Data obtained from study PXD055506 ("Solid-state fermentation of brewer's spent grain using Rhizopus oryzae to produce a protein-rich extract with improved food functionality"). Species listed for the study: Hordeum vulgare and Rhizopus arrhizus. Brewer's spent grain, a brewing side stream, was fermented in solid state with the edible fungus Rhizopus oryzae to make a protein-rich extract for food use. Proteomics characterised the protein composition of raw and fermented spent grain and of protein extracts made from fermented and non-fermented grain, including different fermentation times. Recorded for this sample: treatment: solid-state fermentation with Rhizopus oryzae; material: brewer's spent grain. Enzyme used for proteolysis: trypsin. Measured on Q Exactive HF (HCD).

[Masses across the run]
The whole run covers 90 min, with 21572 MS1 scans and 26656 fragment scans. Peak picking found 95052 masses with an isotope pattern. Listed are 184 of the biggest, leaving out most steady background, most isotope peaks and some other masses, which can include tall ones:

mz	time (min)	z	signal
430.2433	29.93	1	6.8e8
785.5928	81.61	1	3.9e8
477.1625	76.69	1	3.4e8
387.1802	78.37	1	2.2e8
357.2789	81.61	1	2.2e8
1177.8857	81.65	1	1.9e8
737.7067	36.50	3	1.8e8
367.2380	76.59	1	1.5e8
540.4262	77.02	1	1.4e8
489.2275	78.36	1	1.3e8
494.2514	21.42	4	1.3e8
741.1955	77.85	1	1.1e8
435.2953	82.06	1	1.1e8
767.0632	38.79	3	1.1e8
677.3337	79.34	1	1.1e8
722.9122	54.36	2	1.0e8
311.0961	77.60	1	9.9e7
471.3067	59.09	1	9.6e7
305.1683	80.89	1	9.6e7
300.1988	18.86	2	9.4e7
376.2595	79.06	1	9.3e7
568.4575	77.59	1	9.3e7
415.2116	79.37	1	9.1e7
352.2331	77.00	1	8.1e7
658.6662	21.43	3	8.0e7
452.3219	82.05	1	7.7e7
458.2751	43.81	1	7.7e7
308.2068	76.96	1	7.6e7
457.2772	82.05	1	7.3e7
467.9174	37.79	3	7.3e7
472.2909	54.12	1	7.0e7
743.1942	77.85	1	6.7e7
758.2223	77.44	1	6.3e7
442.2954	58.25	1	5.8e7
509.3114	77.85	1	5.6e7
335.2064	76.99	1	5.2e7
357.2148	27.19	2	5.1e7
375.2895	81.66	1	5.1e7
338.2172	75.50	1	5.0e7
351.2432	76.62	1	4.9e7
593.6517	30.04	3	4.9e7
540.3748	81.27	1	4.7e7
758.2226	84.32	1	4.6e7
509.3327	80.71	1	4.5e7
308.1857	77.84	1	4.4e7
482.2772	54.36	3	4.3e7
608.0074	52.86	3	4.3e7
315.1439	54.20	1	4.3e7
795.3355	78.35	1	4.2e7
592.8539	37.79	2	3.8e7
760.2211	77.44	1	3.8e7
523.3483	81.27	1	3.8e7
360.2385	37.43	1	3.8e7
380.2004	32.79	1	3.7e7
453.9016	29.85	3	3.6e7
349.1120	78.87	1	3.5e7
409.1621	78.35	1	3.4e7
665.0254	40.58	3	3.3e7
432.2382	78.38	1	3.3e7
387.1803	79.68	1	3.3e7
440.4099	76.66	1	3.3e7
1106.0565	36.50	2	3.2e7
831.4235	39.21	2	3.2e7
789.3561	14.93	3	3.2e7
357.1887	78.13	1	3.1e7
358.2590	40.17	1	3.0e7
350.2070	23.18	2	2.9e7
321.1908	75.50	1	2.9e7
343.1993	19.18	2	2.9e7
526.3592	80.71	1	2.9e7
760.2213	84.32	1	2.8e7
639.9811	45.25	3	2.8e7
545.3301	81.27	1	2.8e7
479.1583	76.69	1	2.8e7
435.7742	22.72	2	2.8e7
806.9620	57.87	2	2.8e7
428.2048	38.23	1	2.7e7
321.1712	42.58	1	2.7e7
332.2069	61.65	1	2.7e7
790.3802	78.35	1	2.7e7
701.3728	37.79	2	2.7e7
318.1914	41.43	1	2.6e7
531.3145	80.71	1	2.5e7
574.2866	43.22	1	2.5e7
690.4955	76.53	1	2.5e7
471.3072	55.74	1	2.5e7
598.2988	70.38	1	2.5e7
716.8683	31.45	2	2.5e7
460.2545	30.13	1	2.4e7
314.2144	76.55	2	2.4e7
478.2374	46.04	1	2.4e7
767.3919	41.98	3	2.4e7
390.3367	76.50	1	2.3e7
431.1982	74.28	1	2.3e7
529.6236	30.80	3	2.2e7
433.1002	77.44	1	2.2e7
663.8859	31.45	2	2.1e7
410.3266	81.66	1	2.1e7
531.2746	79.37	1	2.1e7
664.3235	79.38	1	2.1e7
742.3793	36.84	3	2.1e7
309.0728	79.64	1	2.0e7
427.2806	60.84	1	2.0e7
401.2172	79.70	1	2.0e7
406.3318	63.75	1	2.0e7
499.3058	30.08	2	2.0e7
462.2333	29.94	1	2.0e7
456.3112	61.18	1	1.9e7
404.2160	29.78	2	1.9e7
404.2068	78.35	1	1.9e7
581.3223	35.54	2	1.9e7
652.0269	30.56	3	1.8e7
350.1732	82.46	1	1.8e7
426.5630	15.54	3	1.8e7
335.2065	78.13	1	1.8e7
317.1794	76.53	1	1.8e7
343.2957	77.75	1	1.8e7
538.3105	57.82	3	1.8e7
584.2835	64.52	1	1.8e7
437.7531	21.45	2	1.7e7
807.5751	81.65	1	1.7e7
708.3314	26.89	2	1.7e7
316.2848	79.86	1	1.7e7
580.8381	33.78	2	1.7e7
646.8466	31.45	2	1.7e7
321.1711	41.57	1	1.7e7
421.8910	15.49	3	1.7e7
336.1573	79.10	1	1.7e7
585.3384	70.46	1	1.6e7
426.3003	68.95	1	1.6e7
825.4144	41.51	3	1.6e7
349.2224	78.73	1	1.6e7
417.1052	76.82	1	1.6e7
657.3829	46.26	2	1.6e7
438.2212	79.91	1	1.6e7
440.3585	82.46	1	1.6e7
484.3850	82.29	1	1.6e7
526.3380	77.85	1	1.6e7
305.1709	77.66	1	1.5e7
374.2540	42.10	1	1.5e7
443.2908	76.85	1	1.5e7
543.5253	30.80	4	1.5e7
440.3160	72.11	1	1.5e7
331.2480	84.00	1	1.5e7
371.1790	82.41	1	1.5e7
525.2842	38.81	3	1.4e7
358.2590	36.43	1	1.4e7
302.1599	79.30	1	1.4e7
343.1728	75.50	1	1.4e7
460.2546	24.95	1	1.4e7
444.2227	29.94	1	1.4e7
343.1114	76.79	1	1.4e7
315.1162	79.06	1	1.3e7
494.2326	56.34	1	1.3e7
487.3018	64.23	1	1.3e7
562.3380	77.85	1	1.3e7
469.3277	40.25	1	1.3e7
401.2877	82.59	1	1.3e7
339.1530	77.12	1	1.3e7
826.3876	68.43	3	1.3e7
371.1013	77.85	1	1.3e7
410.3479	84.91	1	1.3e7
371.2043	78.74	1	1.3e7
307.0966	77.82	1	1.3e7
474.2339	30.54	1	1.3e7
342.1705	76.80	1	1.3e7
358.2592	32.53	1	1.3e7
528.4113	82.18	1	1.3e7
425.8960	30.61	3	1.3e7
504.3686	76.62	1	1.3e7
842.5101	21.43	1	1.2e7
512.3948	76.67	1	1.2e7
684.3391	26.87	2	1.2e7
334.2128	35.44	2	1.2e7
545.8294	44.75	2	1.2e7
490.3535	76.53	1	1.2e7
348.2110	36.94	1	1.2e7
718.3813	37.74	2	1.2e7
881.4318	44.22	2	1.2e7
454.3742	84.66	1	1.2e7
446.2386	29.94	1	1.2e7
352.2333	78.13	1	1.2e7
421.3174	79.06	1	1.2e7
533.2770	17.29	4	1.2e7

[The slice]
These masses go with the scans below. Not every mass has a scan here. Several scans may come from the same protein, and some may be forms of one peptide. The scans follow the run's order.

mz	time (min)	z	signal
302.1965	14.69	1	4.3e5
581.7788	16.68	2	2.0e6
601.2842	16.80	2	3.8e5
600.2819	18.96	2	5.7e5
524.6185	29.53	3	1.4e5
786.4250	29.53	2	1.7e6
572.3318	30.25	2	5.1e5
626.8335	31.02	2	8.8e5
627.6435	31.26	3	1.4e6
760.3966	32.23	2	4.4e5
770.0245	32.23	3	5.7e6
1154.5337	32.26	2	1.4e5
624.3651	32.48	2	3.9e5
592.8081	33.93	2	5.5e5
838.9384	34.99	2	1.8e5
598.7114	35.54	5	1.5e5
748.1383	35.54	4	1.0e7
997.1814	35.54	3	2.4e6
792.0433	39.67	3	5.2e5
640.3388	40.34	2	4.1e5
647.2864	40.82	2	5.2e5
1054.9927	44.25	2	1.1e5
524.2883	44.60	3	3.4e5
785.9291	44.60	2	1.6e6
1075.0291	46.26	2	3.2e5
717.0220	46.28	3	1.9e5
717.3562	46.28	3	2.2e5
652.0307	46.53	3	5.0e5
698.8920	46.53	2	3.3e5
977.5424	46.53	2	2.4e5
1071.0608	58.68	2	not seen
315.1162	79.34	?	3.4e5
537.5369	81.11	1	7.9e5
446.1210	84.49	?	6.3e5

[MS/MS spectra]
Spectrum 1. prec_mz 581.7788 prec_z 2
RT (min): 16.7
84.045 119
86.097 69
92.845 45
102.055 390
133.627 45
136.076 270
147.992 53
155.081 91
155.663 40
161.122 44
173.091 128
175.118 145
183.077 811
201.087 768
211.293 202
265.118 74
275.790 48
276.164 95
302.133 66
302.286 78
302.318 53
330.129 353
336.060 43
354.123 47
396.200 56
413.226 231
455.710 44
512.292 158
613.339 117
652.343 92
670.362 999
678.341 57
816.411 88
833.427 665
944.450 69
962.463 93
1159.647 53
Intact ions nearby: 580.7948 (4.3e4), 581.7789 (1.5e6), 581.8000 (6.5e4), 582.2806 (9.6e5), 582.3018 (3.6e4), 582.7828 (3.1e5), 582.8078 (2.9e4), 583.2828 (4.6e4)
Fragment annotation: y1 +R (175.12) | y2 +T (276.16) | y3 +H (413.23) | y4 +V (512.29) | y5 +T (613.34) | y6 +G (670.36) | y7 +Y (833.43) | y8 +E (962.46) | b2 +(+42.01)-SA (201.09) | b3 +E (330.13) | y3-NH3 (396.20) | y6-H2O (652.34) | y7-NH3 (816.41) | y8-H2O (944.45) | b2-H2O (183.08) | a1 (102.06) | a2 (173.09) | a3 (302.13) | E-H2O immonium (84.05) | Y immonium (136.08)
Peptide call: (+42.01)-SAEYGTVHTR
Assignment confidence: 0.99
Protein: TM2 domain-containing protein (G6F64_011134, A0A9P7BMR8)

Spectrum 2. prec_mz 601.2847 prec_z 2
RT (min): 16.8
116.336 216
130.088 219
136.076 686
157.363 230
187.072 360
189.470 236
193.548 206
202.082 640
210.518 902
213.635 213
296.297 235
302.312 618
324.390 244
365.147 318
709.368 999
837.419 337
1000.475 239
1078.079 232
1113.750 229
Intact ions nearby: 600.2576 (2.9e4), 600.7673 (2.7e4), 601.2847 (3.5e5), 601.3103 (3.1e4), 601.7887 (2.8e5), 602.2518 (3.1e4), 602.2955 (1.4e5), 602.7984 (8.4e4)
Fragment annotation: y6 (709.37) | y7 +Q (837.42) | y8 +Y (1000.48) | b2 +SN (202.08) | b3 +Y (365.15) | Y immonium (136.08)
Peptide call: SNYQSNGIYR
Assignment confidence: 0.90
Protein: Granule-bound starch synthase 1, chloroplastic/amyloplastic (WAXY, P09842, Hordeum vulgare)

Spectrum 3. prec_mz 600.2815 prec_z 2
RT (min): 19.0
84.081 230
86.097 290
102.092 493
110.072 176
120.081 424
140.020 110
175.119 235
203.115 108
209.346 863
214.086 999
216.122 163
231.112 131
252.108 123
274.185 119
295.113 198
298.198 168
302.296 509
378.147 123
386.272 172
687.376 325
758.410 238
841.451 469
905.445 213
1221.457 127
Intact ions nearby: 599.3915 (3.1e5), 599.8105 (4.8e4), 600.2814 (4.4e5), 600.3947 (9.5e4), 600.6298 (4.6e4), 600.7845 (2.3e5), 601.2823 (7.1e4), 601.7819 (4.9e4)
Fragment annotation: y1 +R (175.12) | y2 +V (274.19) | y6 (687.38) | y7 +A (758.41) | y8 +M(+15.99) (905.45) | b2 +FM(+15.99) (295.11) | y8-CH4SO (841.45) | b2-CH4SO (231.11) | b3-CH4SO (378.15) | L/I immonium (86.10) | F immonium (120.08)
Peptide call: FM(+15.99)M(+15.99)ANGEIVR
Assignment confidence: 0.99
Protein: Rab GDP dissociation inhibitor (G6F51_010292, A0A9P6Y2C9)

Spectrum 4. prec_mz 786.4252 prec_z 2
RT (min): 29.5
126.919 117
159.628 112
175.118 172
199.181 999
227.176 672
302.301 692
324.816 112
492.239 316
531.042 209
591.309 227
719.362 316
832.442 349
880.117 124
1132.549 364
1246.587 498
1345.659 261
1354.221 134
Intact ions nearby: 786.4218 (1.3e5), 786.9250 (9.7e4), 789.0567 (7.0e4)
Fragment annotation: y1 +R (175.12) | y4 +STE (492.24) | y5 +V (591.31) | y6 +Q (719.36) | y7 +I (832.44) | y10 +GNE (1132.55) | y11 +N (1246.59) | y12 +V (1345.66) | b2 +LI (227.18) | a2 (199.18)
Peptide call: LIVNGNEIQVSTER
Assignment confidence: 0.99
Protein: Glyceraldehyde 3-phosphate dehydrogenase NAD(P) binding domain-containing protein (G6F51_010163, A0A9P7C691)

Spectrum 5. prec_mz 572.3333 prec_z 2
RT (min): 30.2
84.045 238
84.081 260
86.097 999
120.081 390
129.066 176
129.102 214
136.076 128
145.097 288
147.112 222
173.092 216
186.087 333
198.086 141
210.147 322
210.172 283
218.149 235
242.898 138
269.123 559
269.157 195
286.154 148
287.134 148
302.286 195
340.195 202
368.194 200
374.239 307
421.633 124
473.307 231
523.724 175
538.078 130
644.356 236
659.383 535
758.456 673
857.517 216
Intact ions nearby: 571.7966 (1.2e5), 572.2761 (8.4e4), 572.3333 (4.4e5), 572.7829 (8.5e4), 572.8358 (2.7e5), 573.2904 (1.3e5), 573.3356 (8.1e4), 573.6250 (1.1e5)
Fragment annotation: y1 +K (147.11) | y2 +A (218.15) | y4 +GV (374.24) | y5 +V (473.31) | y6 +W (659.38) | y7 +V (758.46) | y8 +V (857.52) | b2 +AG (129.07) | b3 +G (186.09) | b4 +T (287.13) | y1-H2O (129.10) | b4-H2O (269.12) | b5-H2O (368.19) | int VW (286.15) | K-NH3 immonium (84.08)
Peptide call: AGGTVVWVGVAK
Assignment confidence: 0.99
Protein: Enoyl reductase (ER) domain-containing protein (G6F51_006048, A0A9P7CBK6)

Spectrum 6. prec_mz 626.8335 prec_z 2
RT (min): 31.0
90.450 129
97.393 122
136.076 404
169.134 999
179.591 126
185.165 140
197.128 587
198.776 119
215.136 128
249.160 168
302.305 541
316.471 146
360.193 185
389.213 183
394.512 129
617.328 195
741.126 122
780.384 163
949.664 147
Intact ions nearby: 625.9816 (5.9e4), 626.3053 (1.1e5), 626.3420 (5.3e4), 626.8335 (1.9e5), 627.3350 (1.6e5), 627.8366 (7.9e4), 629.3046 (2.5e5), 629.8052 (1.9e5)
Fragment annotation: y3 +NQK (389.21) | y5 +DI (617.33) | y6 +Y (780.38) | b2 +PV (197.13) | b3 +Y (360.19) | a2 (169.13) | Y immonium (136.08)
Peptide call: PVYIYDINQK
Assignment confidence: 0.99
Protein: 3-hydroxyisobutyrate dehydrogenase (G6F64_001414, A0A9P6XIB3)

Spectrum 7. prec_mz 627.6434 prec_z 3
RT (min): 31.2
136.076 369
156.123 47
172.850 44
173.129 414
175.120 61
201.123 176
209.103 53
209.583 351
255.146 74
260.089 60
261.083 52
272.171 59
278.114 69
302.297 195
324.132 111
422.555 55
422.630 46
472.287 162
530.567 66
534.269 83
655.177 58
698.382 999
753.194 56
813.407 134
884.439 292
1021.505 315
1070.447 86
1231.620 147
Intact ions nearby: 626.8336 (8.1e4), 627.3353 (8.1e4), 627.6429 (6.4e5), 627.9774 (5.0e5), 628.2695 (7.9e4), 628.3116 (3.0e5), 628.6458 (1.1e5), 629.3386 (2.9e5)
Fragment annotation: y1 +R (175.12) | y2 +P (272.17) | y4 +LS (472.29) | y6 +PE (698.38) | y7 +D (813.41) | y8 +A (884.44) | y9 +H (1021.51) | b2 +LS (201.12) | y2-NH3 (255.15) | a2 (173.13) | int HA (209.10) | int SGD (260.09) | int YN (278.11) | int HAD (324.13) | int PLHAD (534.27) | Y immonium (136.08)
Peptide call: LSGDYNPLHADPELSPR
Assignment confidence: 0.99
Protein: MaoC-like domain-containing protein (G6F64_009535, A0A9P6X2T6)

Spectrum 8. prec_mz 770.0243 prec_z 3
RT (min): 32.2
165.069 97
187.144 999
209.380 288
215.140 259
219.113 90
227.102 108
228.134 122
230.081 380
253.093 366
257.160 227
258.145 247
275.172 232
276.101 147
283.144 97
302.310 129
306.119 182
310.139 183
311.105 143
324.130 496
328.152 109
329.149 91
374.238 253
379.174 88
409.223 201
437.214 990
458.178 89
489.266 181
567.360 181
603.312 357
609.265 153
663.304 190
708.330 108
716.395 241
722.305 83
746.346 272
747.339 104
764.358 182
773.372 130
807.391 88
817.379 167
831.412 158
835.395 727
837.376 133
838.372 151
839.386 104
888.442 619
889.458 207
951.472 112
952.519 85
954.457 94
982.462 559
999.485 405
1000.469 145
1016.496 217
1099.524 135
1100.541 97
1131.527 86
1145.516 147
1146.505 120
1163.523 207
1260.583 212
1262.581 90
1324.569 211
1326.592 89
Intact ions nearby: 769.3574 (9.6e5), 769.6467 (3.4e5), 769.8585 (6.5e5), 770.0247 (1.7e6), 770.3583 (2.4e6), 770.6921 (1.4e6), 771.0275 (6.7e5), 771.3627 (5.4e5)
Fragment annotation: y2 +QK (275.17) | y3 +V (374.24) | y4 +D (489.27) | y5 +N (603.31) | y6 +I (716.40) | y7 +D (831.41) | y8 +G (888.44) | y9 +Q (1016.50) | y10 +M(+15.99) (1163.52) | y11 +Y (1326.59) | b2 +HD (253.09) | b3 +A (324.13) | b4 +L (437.21) | b4^2 (219.11) | b6 +PE (663.30) | b7 +T (764.36) | b8 +A (835.40) | b9 +F (982.46) | b10 +Y (1145.52) | y2-H2O (257.16) | y2-NH3 (258.15) | y9-NH3 (999.49) | y10-NH3 (1146.51) | b3-H2O (306.12) | b7-H2O (746.35) | b8-H2O (817.38) | int PE (227.10) | int IN (228.13) | int M(+15.99)Q (276.10) | int PET-H2O (310.14) | int YM(+15.99) (311.11) | int PET (328.15)
Peptide call: HDALPETAFYM(+15.99)QGDINDVQK
Assignment confidence: 0.99
Protein: ATP synthase subunit beta (G6F51_003277, A0A9P7CE34)

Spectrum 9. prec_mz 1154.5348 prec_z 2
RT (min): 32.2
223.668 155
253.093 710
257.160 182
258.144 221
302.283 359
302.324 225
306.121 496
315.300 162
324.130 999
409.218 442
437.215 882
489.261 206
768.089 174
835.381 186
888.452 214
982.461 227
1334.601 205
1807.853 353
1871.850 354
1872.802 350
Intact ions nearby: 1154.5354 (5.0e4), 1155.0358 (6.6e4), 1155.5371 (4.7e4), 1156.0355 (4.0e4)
Same neutral mass as scan 8, at another charge and at about the same time. Recurring here: that scan's b2, b3, b4, b9 and y4.
Fragment annotation: y4 (489.26) | y16 (1871.85) | b2 +HD (253.09) | b3 +A (324.13) | b4 +L (437.22) | b9 (982.46) | y2-H2O (257.16) | y2-NH3 (258.14) | y16-CH4SO (1807.85) | b3-H2O (306.12) | a4 (409.22)
Peptide call: HDALPETAFYM(+15.99)QGDINDVQK
Assignment confidence: 0.90
Protein: ATP synthase subunit beta (G6F51_003277, A0A9P7CE34)

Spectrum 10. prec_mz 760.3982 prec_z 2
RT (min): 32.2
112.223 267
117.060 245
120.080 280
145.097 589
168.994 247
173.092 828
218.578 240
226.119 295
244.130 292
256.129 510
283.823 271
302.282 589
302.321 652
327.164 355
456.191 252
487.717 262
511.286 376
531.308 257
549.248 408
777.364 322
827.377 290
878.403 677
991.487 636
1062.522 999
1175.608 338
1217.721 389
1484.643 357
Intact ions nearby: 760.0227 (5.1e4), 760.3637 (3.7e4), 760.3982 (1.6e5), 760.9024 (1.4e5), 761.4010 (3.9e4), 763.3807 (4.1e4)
Fragment annotation: y5 (549.25) | y7 +EV (777.36) | y8 +T (878.40) | y9 +L (991.49) | y10 +A (1062.52) | y11 +L (1175.61) | b2 +TA (173.09) | y2-H2O (244.13) | b3-H2O (256.13) | b4-H2O (327.16) | b6-H2O (511.29) | a2 (145.10)
Peptide call: TATALALTEVSEADK
Assignment confidence: 0.99
Protein: 60S ribosomal protein L8 (G6F51_005726, A0A9P7CBE4)

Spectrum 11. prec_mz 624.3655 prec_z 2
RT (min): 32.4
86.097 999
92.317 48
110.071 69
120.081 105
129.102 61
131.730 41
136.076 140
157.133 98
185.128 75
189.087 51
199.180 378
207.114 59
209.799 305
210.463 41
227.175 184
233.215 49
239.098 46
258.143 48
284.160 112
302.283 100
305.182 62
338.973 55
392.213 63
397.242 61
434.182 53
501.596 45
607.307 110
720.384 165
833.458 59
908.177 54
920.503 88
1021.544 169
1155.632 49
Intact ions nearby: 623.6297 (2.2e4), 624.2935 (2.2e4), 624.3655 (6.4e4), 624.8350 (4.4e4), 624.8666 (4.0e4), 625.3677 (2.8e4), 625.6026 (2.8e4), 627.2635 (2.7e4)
Fragment annotation: y3 +TGK (305.18) | y4 +S (392.21) | y6 +NT (607.31) | y7 +L (720.38) | y8 +I (833.46) | y9 +S (920.50) | y10 +T (1021.54) | b2 +LL (227.18) | y1-H2O (129.10) | b4-H2O (397.24) | a2 (199.18) | int TS (189.09) | L/I immonium (86.10)
Peptide call: LLTSILNTSTGK
Assignment confidence: 0.99
Protein: 3-hydroxyisobutyrate dehydrogenase (G6F64_001414, A0A9P6XIB3)

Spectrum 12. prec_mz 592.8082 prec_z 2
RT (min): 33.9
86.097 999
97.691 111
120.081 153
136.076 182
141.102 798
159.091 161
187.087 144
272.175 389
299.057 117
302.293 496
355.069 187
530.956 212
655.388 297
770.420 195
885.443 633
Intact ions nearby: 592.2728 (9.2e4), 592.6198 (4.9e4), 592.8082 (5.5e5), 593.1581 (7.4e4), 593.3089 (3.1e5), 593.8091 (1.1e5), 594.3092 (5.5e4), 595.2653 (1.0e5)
Fragment annotation: y2 +PR (272.18) | y6 (655.39) | y7 +D (770.42) | y8 +D (885.44) | L/I immonium (86.10) | W immonium (159.09)
Peptide call: LWDDGVINPR
Assignment confidence: 0.90
Protein: methylcrotonoyl-CoA carboxylase (G6F64_004220, A0A9P6XD48)

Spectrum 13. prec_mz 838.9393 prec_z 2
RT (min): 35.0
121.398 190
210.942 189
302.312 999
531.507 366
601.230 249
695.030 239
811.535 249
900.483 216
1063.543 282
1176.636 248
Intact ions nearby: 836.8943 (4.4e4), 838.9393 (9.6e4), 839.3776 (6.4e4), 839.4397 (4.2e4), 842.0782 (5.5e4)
Fragment annotation: y9 (900.48) | y10 +Y (1063.54) | y11 +I (1176.64)
Peptide call: AADEIIYENGVAVGVR as its M+1 isotope
Assignment confidence: 0.60
Protein: Rab GDP dissociation inhibitor (G6F51_010292, A0A9P6Y2C9), if the peptide is right

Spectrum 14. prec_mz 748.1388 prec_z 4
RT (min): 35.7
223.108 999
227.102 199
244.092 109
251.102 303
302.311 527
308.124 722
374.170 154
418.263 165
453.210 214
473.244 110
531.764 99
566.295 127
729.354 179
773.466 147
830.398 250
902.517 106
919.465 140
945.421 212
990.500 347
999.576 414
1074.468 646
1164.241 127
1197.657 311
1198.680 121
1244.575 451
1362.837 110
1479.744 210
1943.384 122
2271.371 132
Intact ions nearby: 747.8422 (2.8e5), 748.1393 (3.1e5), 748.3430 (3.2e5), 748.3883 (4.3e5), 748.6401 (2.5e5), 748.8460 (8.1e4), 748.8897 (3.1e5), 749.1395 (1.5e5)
Fragment annotation: y4 (418.26) | y7 +ILE (773.47) | y8 +E (902.52) | y9 +P (999.58) | y11 +PT (1197.66) | b8 (919.47) | b9 +A (990.50)
Peptide call: SQRPIHAEAPEFVDQSPTPEILETGIK
Assignment confidence: 0.90
Protein: ATP synthase subunit beta (G6F51_003277, A0A9P7CE34)

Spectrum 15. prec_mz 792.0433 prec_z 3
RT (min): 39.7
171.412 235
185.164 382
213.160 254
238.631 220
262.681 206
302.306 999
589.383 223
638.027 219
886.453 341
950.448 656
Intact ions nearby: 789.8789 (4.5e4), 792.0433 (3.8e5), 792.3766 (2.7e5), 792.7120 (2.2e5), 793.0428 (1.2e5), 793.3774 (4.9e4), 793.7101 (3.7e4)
Fragment annotation: y9 (950.45) | b2 +VL (213.16) | a2 (185.16)
Peptide call: VLFDGVVEYEDGTPATTSQM(+15.99)AK
Assignment confidence: 0.60
Protein: quinol--cytochrome-c reductase (G6F51_000449, A0A9P6YP27), if the peptide is right

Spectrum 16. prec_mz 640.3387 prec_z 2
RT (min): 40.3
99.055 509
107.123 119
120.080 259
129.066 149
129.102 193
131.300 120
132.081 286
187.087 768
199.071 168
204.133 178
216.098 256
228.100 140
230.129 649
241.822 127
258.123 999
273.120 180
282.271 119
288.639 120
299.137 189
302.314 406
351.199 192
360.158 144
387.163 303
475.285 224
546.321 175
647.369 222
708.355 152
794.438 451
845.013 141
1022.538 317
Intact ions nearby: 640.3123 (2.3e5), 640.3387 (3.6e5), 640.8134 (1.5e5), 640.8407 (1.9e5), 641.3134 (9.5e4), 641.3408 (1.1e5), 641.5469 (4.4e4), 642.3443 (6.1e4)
Fragment annotation: y5 (475.29) | y6 +A (546.32) | y7 +T (647.37) | y8 +F (794.44) | y10 +EV (1022.54) | b2 +AW (258.12) | b3 +E (387.16) | y1-H2O (129.10) | a2 (230.13) | int AG (129.07) | int GTG (216.10) | F immonium (120.08)
Peptide call: AWEVFTAGTGLK
Assignment confidence: 0.99
Protein: Enoyl reductase (ER) domain-containing protein (G6F51_006048, A0A9P7CBK6)

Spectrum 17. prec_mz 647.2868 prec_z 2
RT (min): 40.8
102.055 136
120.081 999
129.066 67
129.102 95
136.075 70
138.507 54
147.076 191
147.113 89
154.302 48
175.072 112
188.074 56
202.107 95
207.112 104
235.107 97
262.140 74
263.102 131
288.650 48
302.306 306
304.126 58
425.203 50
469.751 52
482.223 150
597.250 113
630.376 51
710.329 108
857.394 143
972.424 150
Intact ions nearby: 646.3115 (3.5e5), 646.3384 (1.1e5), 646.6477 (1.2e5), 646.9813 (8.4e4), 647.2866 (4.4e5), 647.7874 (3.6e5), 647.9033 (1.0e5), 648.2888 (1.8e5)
Fragment annotation: y1 +K (147.11) | y2 +D (262.14) | y3 +Y (425.20) | y4 +G (482.22) | y5 +D (597.25) | y6 +I (710.33) | y7 +F (857.39) | y8 +D (972.42) | b2 +SS (175.07) | y1-H2O (129.10) | b3-H2O (304.13) | a2 (147.08) | int SF-CO (207.11) | int SF (235.11) | int FD (263.10) | F immonium (120.08) | Y immonium (136.08)
Peptide call: SSFDFIDGYDK
Assignment confidence: 0.99
Protein: Granule-bound starch synthase 1, chloroplastic/amyloplastic (WAXY, P09842, Hordeum vulgare)

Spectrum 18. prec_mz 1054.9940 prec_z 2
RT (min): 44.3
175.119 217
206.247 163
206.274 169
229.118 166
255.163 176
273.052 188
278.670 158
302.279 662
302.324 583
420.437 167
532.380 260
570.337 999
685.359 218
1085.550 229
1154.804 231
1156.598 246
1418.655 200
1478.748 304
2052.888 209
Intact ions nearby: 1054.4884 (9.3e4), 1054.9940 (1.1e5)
Fragment annotation: y1 +R (175.12) | y5 (570.34) | y6 +D (685.36) | y10 (1085.55) | y11 +A (1156.60) | b2 +VE (229.12)
Peptide call: VEQWM(+15.99)DFAATEVDPNIAR as its M+1 isotope
Assignment confidence: 0.90
Protein: Elongation factor 1-gamma 2 (LOC123411776, M0WF40, Hordeum vulgare)

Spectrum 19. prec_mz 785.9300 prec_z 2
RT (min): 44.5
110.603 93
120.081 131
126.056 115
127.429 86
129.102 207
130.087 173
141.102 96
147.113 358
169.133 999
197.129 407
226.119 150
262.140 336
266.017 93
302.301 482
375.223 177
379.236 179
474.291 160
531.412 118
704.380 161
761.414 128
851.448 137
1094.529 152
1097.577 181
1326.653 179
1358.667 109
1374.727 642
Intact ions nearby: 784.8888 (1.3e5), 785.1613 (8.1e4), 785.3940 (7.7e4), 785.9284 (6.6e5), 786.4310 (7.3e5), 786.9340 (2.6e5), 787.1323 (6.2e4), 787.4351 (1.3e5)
Fragment annotation: y1 +K (147.11) | y2 +D (262.14) | y3 +L (375.22) | y4 +V (474.29) | y6 +TE (704.38) | y7 +F (851.45) | y12 (1374.73) | b2 +VP (197.13) | b10 (1097.58) | y1-H2O (129.10) | y1-NH3 (130.09) | a2 (169.13) | int PPAL (379.24) | F immonium (120.08)
Peptide call: VPPALNQFTEVLDK
Assignment confidence: 0.99
Protein: 60S ribosomal protein L8 (G6F51_005726, A0A9P7CBE4)

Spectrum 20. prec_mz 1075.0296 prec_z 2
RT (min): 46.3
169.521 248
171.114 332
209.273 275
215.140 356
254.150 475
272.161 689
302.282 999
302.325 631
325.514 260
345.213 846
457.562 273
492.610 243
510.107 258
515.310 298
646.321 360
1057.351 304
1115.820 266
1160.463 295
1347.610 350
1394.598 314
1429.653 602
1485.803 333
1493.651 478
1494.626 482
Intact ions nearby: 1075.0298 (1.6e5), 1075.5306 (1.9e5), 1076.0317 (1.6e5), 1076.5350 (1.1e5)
Fragment annotation: y3 +PTK (345.21) | y5 +WD (646.32) | y12 (1394.60) | y13 +V (1493.65) | b2 +LT (215.14) | b3 +G (272.16) | y13-CH4SO (1429.65) | b3-H2O (254.15)
Peptide call: LTGITGIVNGM(+15.99)DVSEWDPTK
Assignment confidence: 0.90
Protein: Granule-bound starch synthase 1, chloroplastic/amyloplastic (WAXY, P09842, Hordeum vulgare)

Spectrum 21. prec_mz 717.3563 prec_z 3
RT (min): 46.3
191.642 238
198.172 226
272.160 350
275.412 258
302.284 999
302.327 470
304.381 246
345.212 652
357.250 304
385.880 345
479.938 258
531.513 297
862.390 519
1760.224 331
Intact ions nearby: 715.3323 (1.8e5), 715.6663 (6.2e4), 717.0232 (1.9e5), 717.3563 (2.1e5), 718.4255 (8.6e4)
Fragment annotation: y3 +PTK (345.21) | y7 (862.39) | b3 +LTG (272.16)
Peptide call: LTGITGIVNGM(+15.99)DVSEWDPTK as its M+1 isotope
Assignment confidence: 0.60
Protein: Granule-bound starch synthase 1, chloroplastic/amyloplastic (WAXY, P09842, Hordeum vulgare), if the peptide is right

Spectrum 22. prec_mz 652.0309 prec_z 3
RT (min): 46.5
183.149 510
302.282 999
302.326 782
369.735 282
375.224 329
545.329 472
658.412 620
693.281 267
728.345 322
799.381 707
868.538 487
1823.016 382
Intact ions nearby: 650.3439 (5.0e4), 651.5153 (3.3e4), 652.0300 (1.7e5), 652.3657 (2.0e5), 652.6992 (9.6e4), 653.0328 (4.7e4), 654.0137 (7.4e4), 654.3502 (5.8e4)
Fragment annotation: y3 +VEK (375.22) | y5 +GI (545.33) | y6 +L (658.41) | b7 (728.35) | b8 +A (799.38)
Peptide call: VPATETEAISSPLLGIVEK
Assignment confidence: 0.90
Protein: Rab GDP dissociation inhibitor (G6F51_010292, A0A9P6Y2C9)

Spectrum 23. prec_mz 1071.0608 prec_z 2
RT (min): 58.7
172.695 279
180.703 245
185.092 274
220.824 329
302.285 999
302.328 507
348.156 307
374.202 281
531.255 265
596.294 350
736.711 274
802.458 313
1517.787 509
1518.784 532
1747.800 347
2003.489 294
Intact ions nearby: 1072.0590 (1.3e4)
Fragment annotation: y7 (802.46) | y14 (1517.79) | b2 +SP (185.09) | b3 +Y (348.16) | y14+i (1518.78)
Peptide call: SPYIYPLYGLGDLPQAFAR
Assignment confidence: 0.60
Protein: a variant or close relative of Rab GDP dissociation inhibitor (G6F51_010292, A0A9P6Y2C9), if the peptide is right

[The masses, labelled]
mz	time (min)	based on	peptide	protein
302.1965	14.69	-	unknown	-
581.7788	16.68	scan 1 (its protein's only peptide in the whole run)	(+42.01)-SAEYGTVHTR	TM2 domain-containing protein (A0A9P7BMR8) (rests on one peptide)
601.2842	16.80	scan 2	SNYQSNGIYR	WAXY
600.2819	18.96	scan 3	FM(+15.99)M(+15.99)ANGEIVR	Rab GDP dissociation inhibitor (A0A9P6Y2C9)
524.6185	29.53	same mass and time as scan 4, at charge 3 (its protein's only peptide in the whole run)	LIVNGNEIQVSTER	Glyceraldehyde 3-phosphate dehydrogenase NAD(P) binding domain-containing protein (A0A9P7C691) (rests on one peptide)
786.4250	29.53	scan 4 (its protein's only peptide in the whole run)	LIVNGNEIQVSTER	Glyceraldehyde 3-phosphate dehydrogenase NAD(P) binding domain-containing protein (A0A9P7C691) (rests on one peptide)
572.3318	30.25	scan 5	AGGTVVWVGVAK	Enoyl reductase (ER) domain-containing protein (A0A9P7CBK6)
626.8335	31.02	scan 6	PVYIYDINQK	3-hydroxyisobutyrate dehydrogenase (A0A9P6XIB3)
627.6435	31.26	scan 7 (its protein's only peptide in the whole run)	LSGDYNPLHADPELSPR	MaoC-like domain-containing protein (A0A9P6X2T6) (rests on one peptide)
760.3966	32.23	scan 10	TATALALTEVSEADK	60S ribosomal protein L8 (A0A9P7CBE4)
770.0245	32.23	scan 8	HDALPETAFYM(+15.99)QGDINDVQK	ATP synthase subunit beta (A0A9P7CE34)
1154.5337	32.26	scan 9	HDALPETAFYM(+15.99)QGDINDVQK	ATP synthase subunit beta (A0A9P7CE34)
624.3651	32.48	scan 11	LLTSILNTSTGK	3-hydroxyisobutyrate dehydrogenase (A0A9P6XIB3)
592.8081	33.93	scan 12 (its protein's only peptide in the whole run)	LWDDGVINPR	methylcrotonoyl-CoA carboxylase (A0A9P6XD48) (rests on one peptide)
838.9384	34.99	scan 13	AADEIIYENGVAVGVR as its M+1 isotope (uncertain)	Rab GDP dissociation inhibitor (A0A9P6Y2C9), if the peptide is right
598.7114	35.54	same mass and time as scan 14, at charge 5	SQRPIHAEAPEFVDQSPTPEILETGIK	ATP synthase subunit beta (A0A9P7CE34)
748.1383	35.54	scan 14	SQRPIHAEAPEFVDQSPTPEILETGIK	ATP synthase subunit beta (A0A9P7CE34)
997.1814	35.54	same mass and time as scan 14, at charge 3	SQRPIHAEAPEFVDQSPTPEILETGIK	ATP synthase subunit beta (A0A9P7CE34)
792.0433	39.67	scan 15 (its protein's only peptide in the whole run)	VLFDGVVEYEDGTPATTSQM(+15.99)AK (uncertain)	quinol--cytochrome-c reductase (A0A9P6YP27), if the peptide is right (rests on one peptide)
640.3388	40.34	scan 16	AWEVFTAGTGLK	Enoyl reductase (ER) domain-containing protein (A0A9P7CBK6)
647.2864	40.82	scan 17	SSFDFIDGYDK	WAXY
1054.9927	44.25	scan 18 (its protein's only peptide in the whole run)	VEQWM(+15.99)DFAATEVDPNIAR as its M+1 isotope	Elongation factor 1-gamma 2 (M0WF40) (rests on one peptide)
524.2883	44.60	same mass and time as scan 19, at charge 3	VPPALNQFTEVLDK	60S ribosomal protein L8 (A0A9P7CBE4)
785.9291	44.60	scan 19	VPPALNQFTEVLDK	60S ribosomal protein L8 (A0A9P7CBE4)
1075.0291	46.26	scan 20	LTGITGIVNGM(+15.99)DVSEWDPTK	WAXY
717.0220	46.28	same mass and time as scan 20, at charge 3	LTGITGIVNGM(+15.99)DVSEWDPTK	WAXY
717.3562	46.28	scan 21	LTGITGIVNGM(+15.99)DVSEWDPTK as its M+1 isotope (uncertain)	WAXY, if the peptide is right
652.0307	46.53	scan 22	VPATETEAISSPLLGIVEK	Rab GDP dissociation inhibitor (A0A9P6Y2C9)
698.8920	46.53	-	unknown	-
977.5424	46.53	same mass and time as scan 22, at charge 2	VPATETEAISSPLLGIVEK	Rab GDP dissociation inhibitor (A0A9P6Y2C9)
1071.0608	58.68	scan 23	SPYIYPLYGLGDLPQAFAR (uncertain)	a variant or close relative of Rab GDP dissociation inhibitor (A0A9P6Y2C9), if the peptide is right
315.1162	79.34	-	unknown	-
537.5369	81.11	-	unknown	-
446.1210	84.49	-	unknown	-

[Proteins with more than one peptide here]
- Scans 2, 17 and 20: 3 peptides of Granule-bound starch synthase 1, chloroplastic/amyloplastic (WAXY, P09842, Hordeum vulgare). These scans cover residues 239-248, 281-291 and 338-357 of its 603 residues. Scan 21 may belong here too.
- Scans 3 and 22: 2 peptides of Rab GDP dissociation inhibitor (G6F51_010292, A0A9P6Y2C9). These scans cover residues 79-88 and 118-136 of its 442 residues. Scans 13 and 23 may belong here too.
- Scans 5 and 16: 2 peptides of Enoyl reductase (ER) domain-containing protein (G6F51_006048, A0A9P7CBK6). These scans cover residues 257-268 and 327-338 of its 343 residues.
- Scans 6 and 11: 2 peptides of 3-hydroxyisobutyrate dehydrogenase (G6F64_001414, A0A9P6XIB3). These scans cover residues 37-46 and 212-223 of its 308 residues.
- Scans 8, 9 and 14: 2 peptides of ATP synthase subunit beta (G6F51_003277, A0A9P7CE34). These scans cover residues 144-170 and 480-499 of its 511 residues.
- Scans 10 and 19: 2 peptides of 60S ribosomal protein L8 (G6F51_005726, A0A9P7CBE4). These scans cover residues 77-90 and 199-213 of its 266 residues.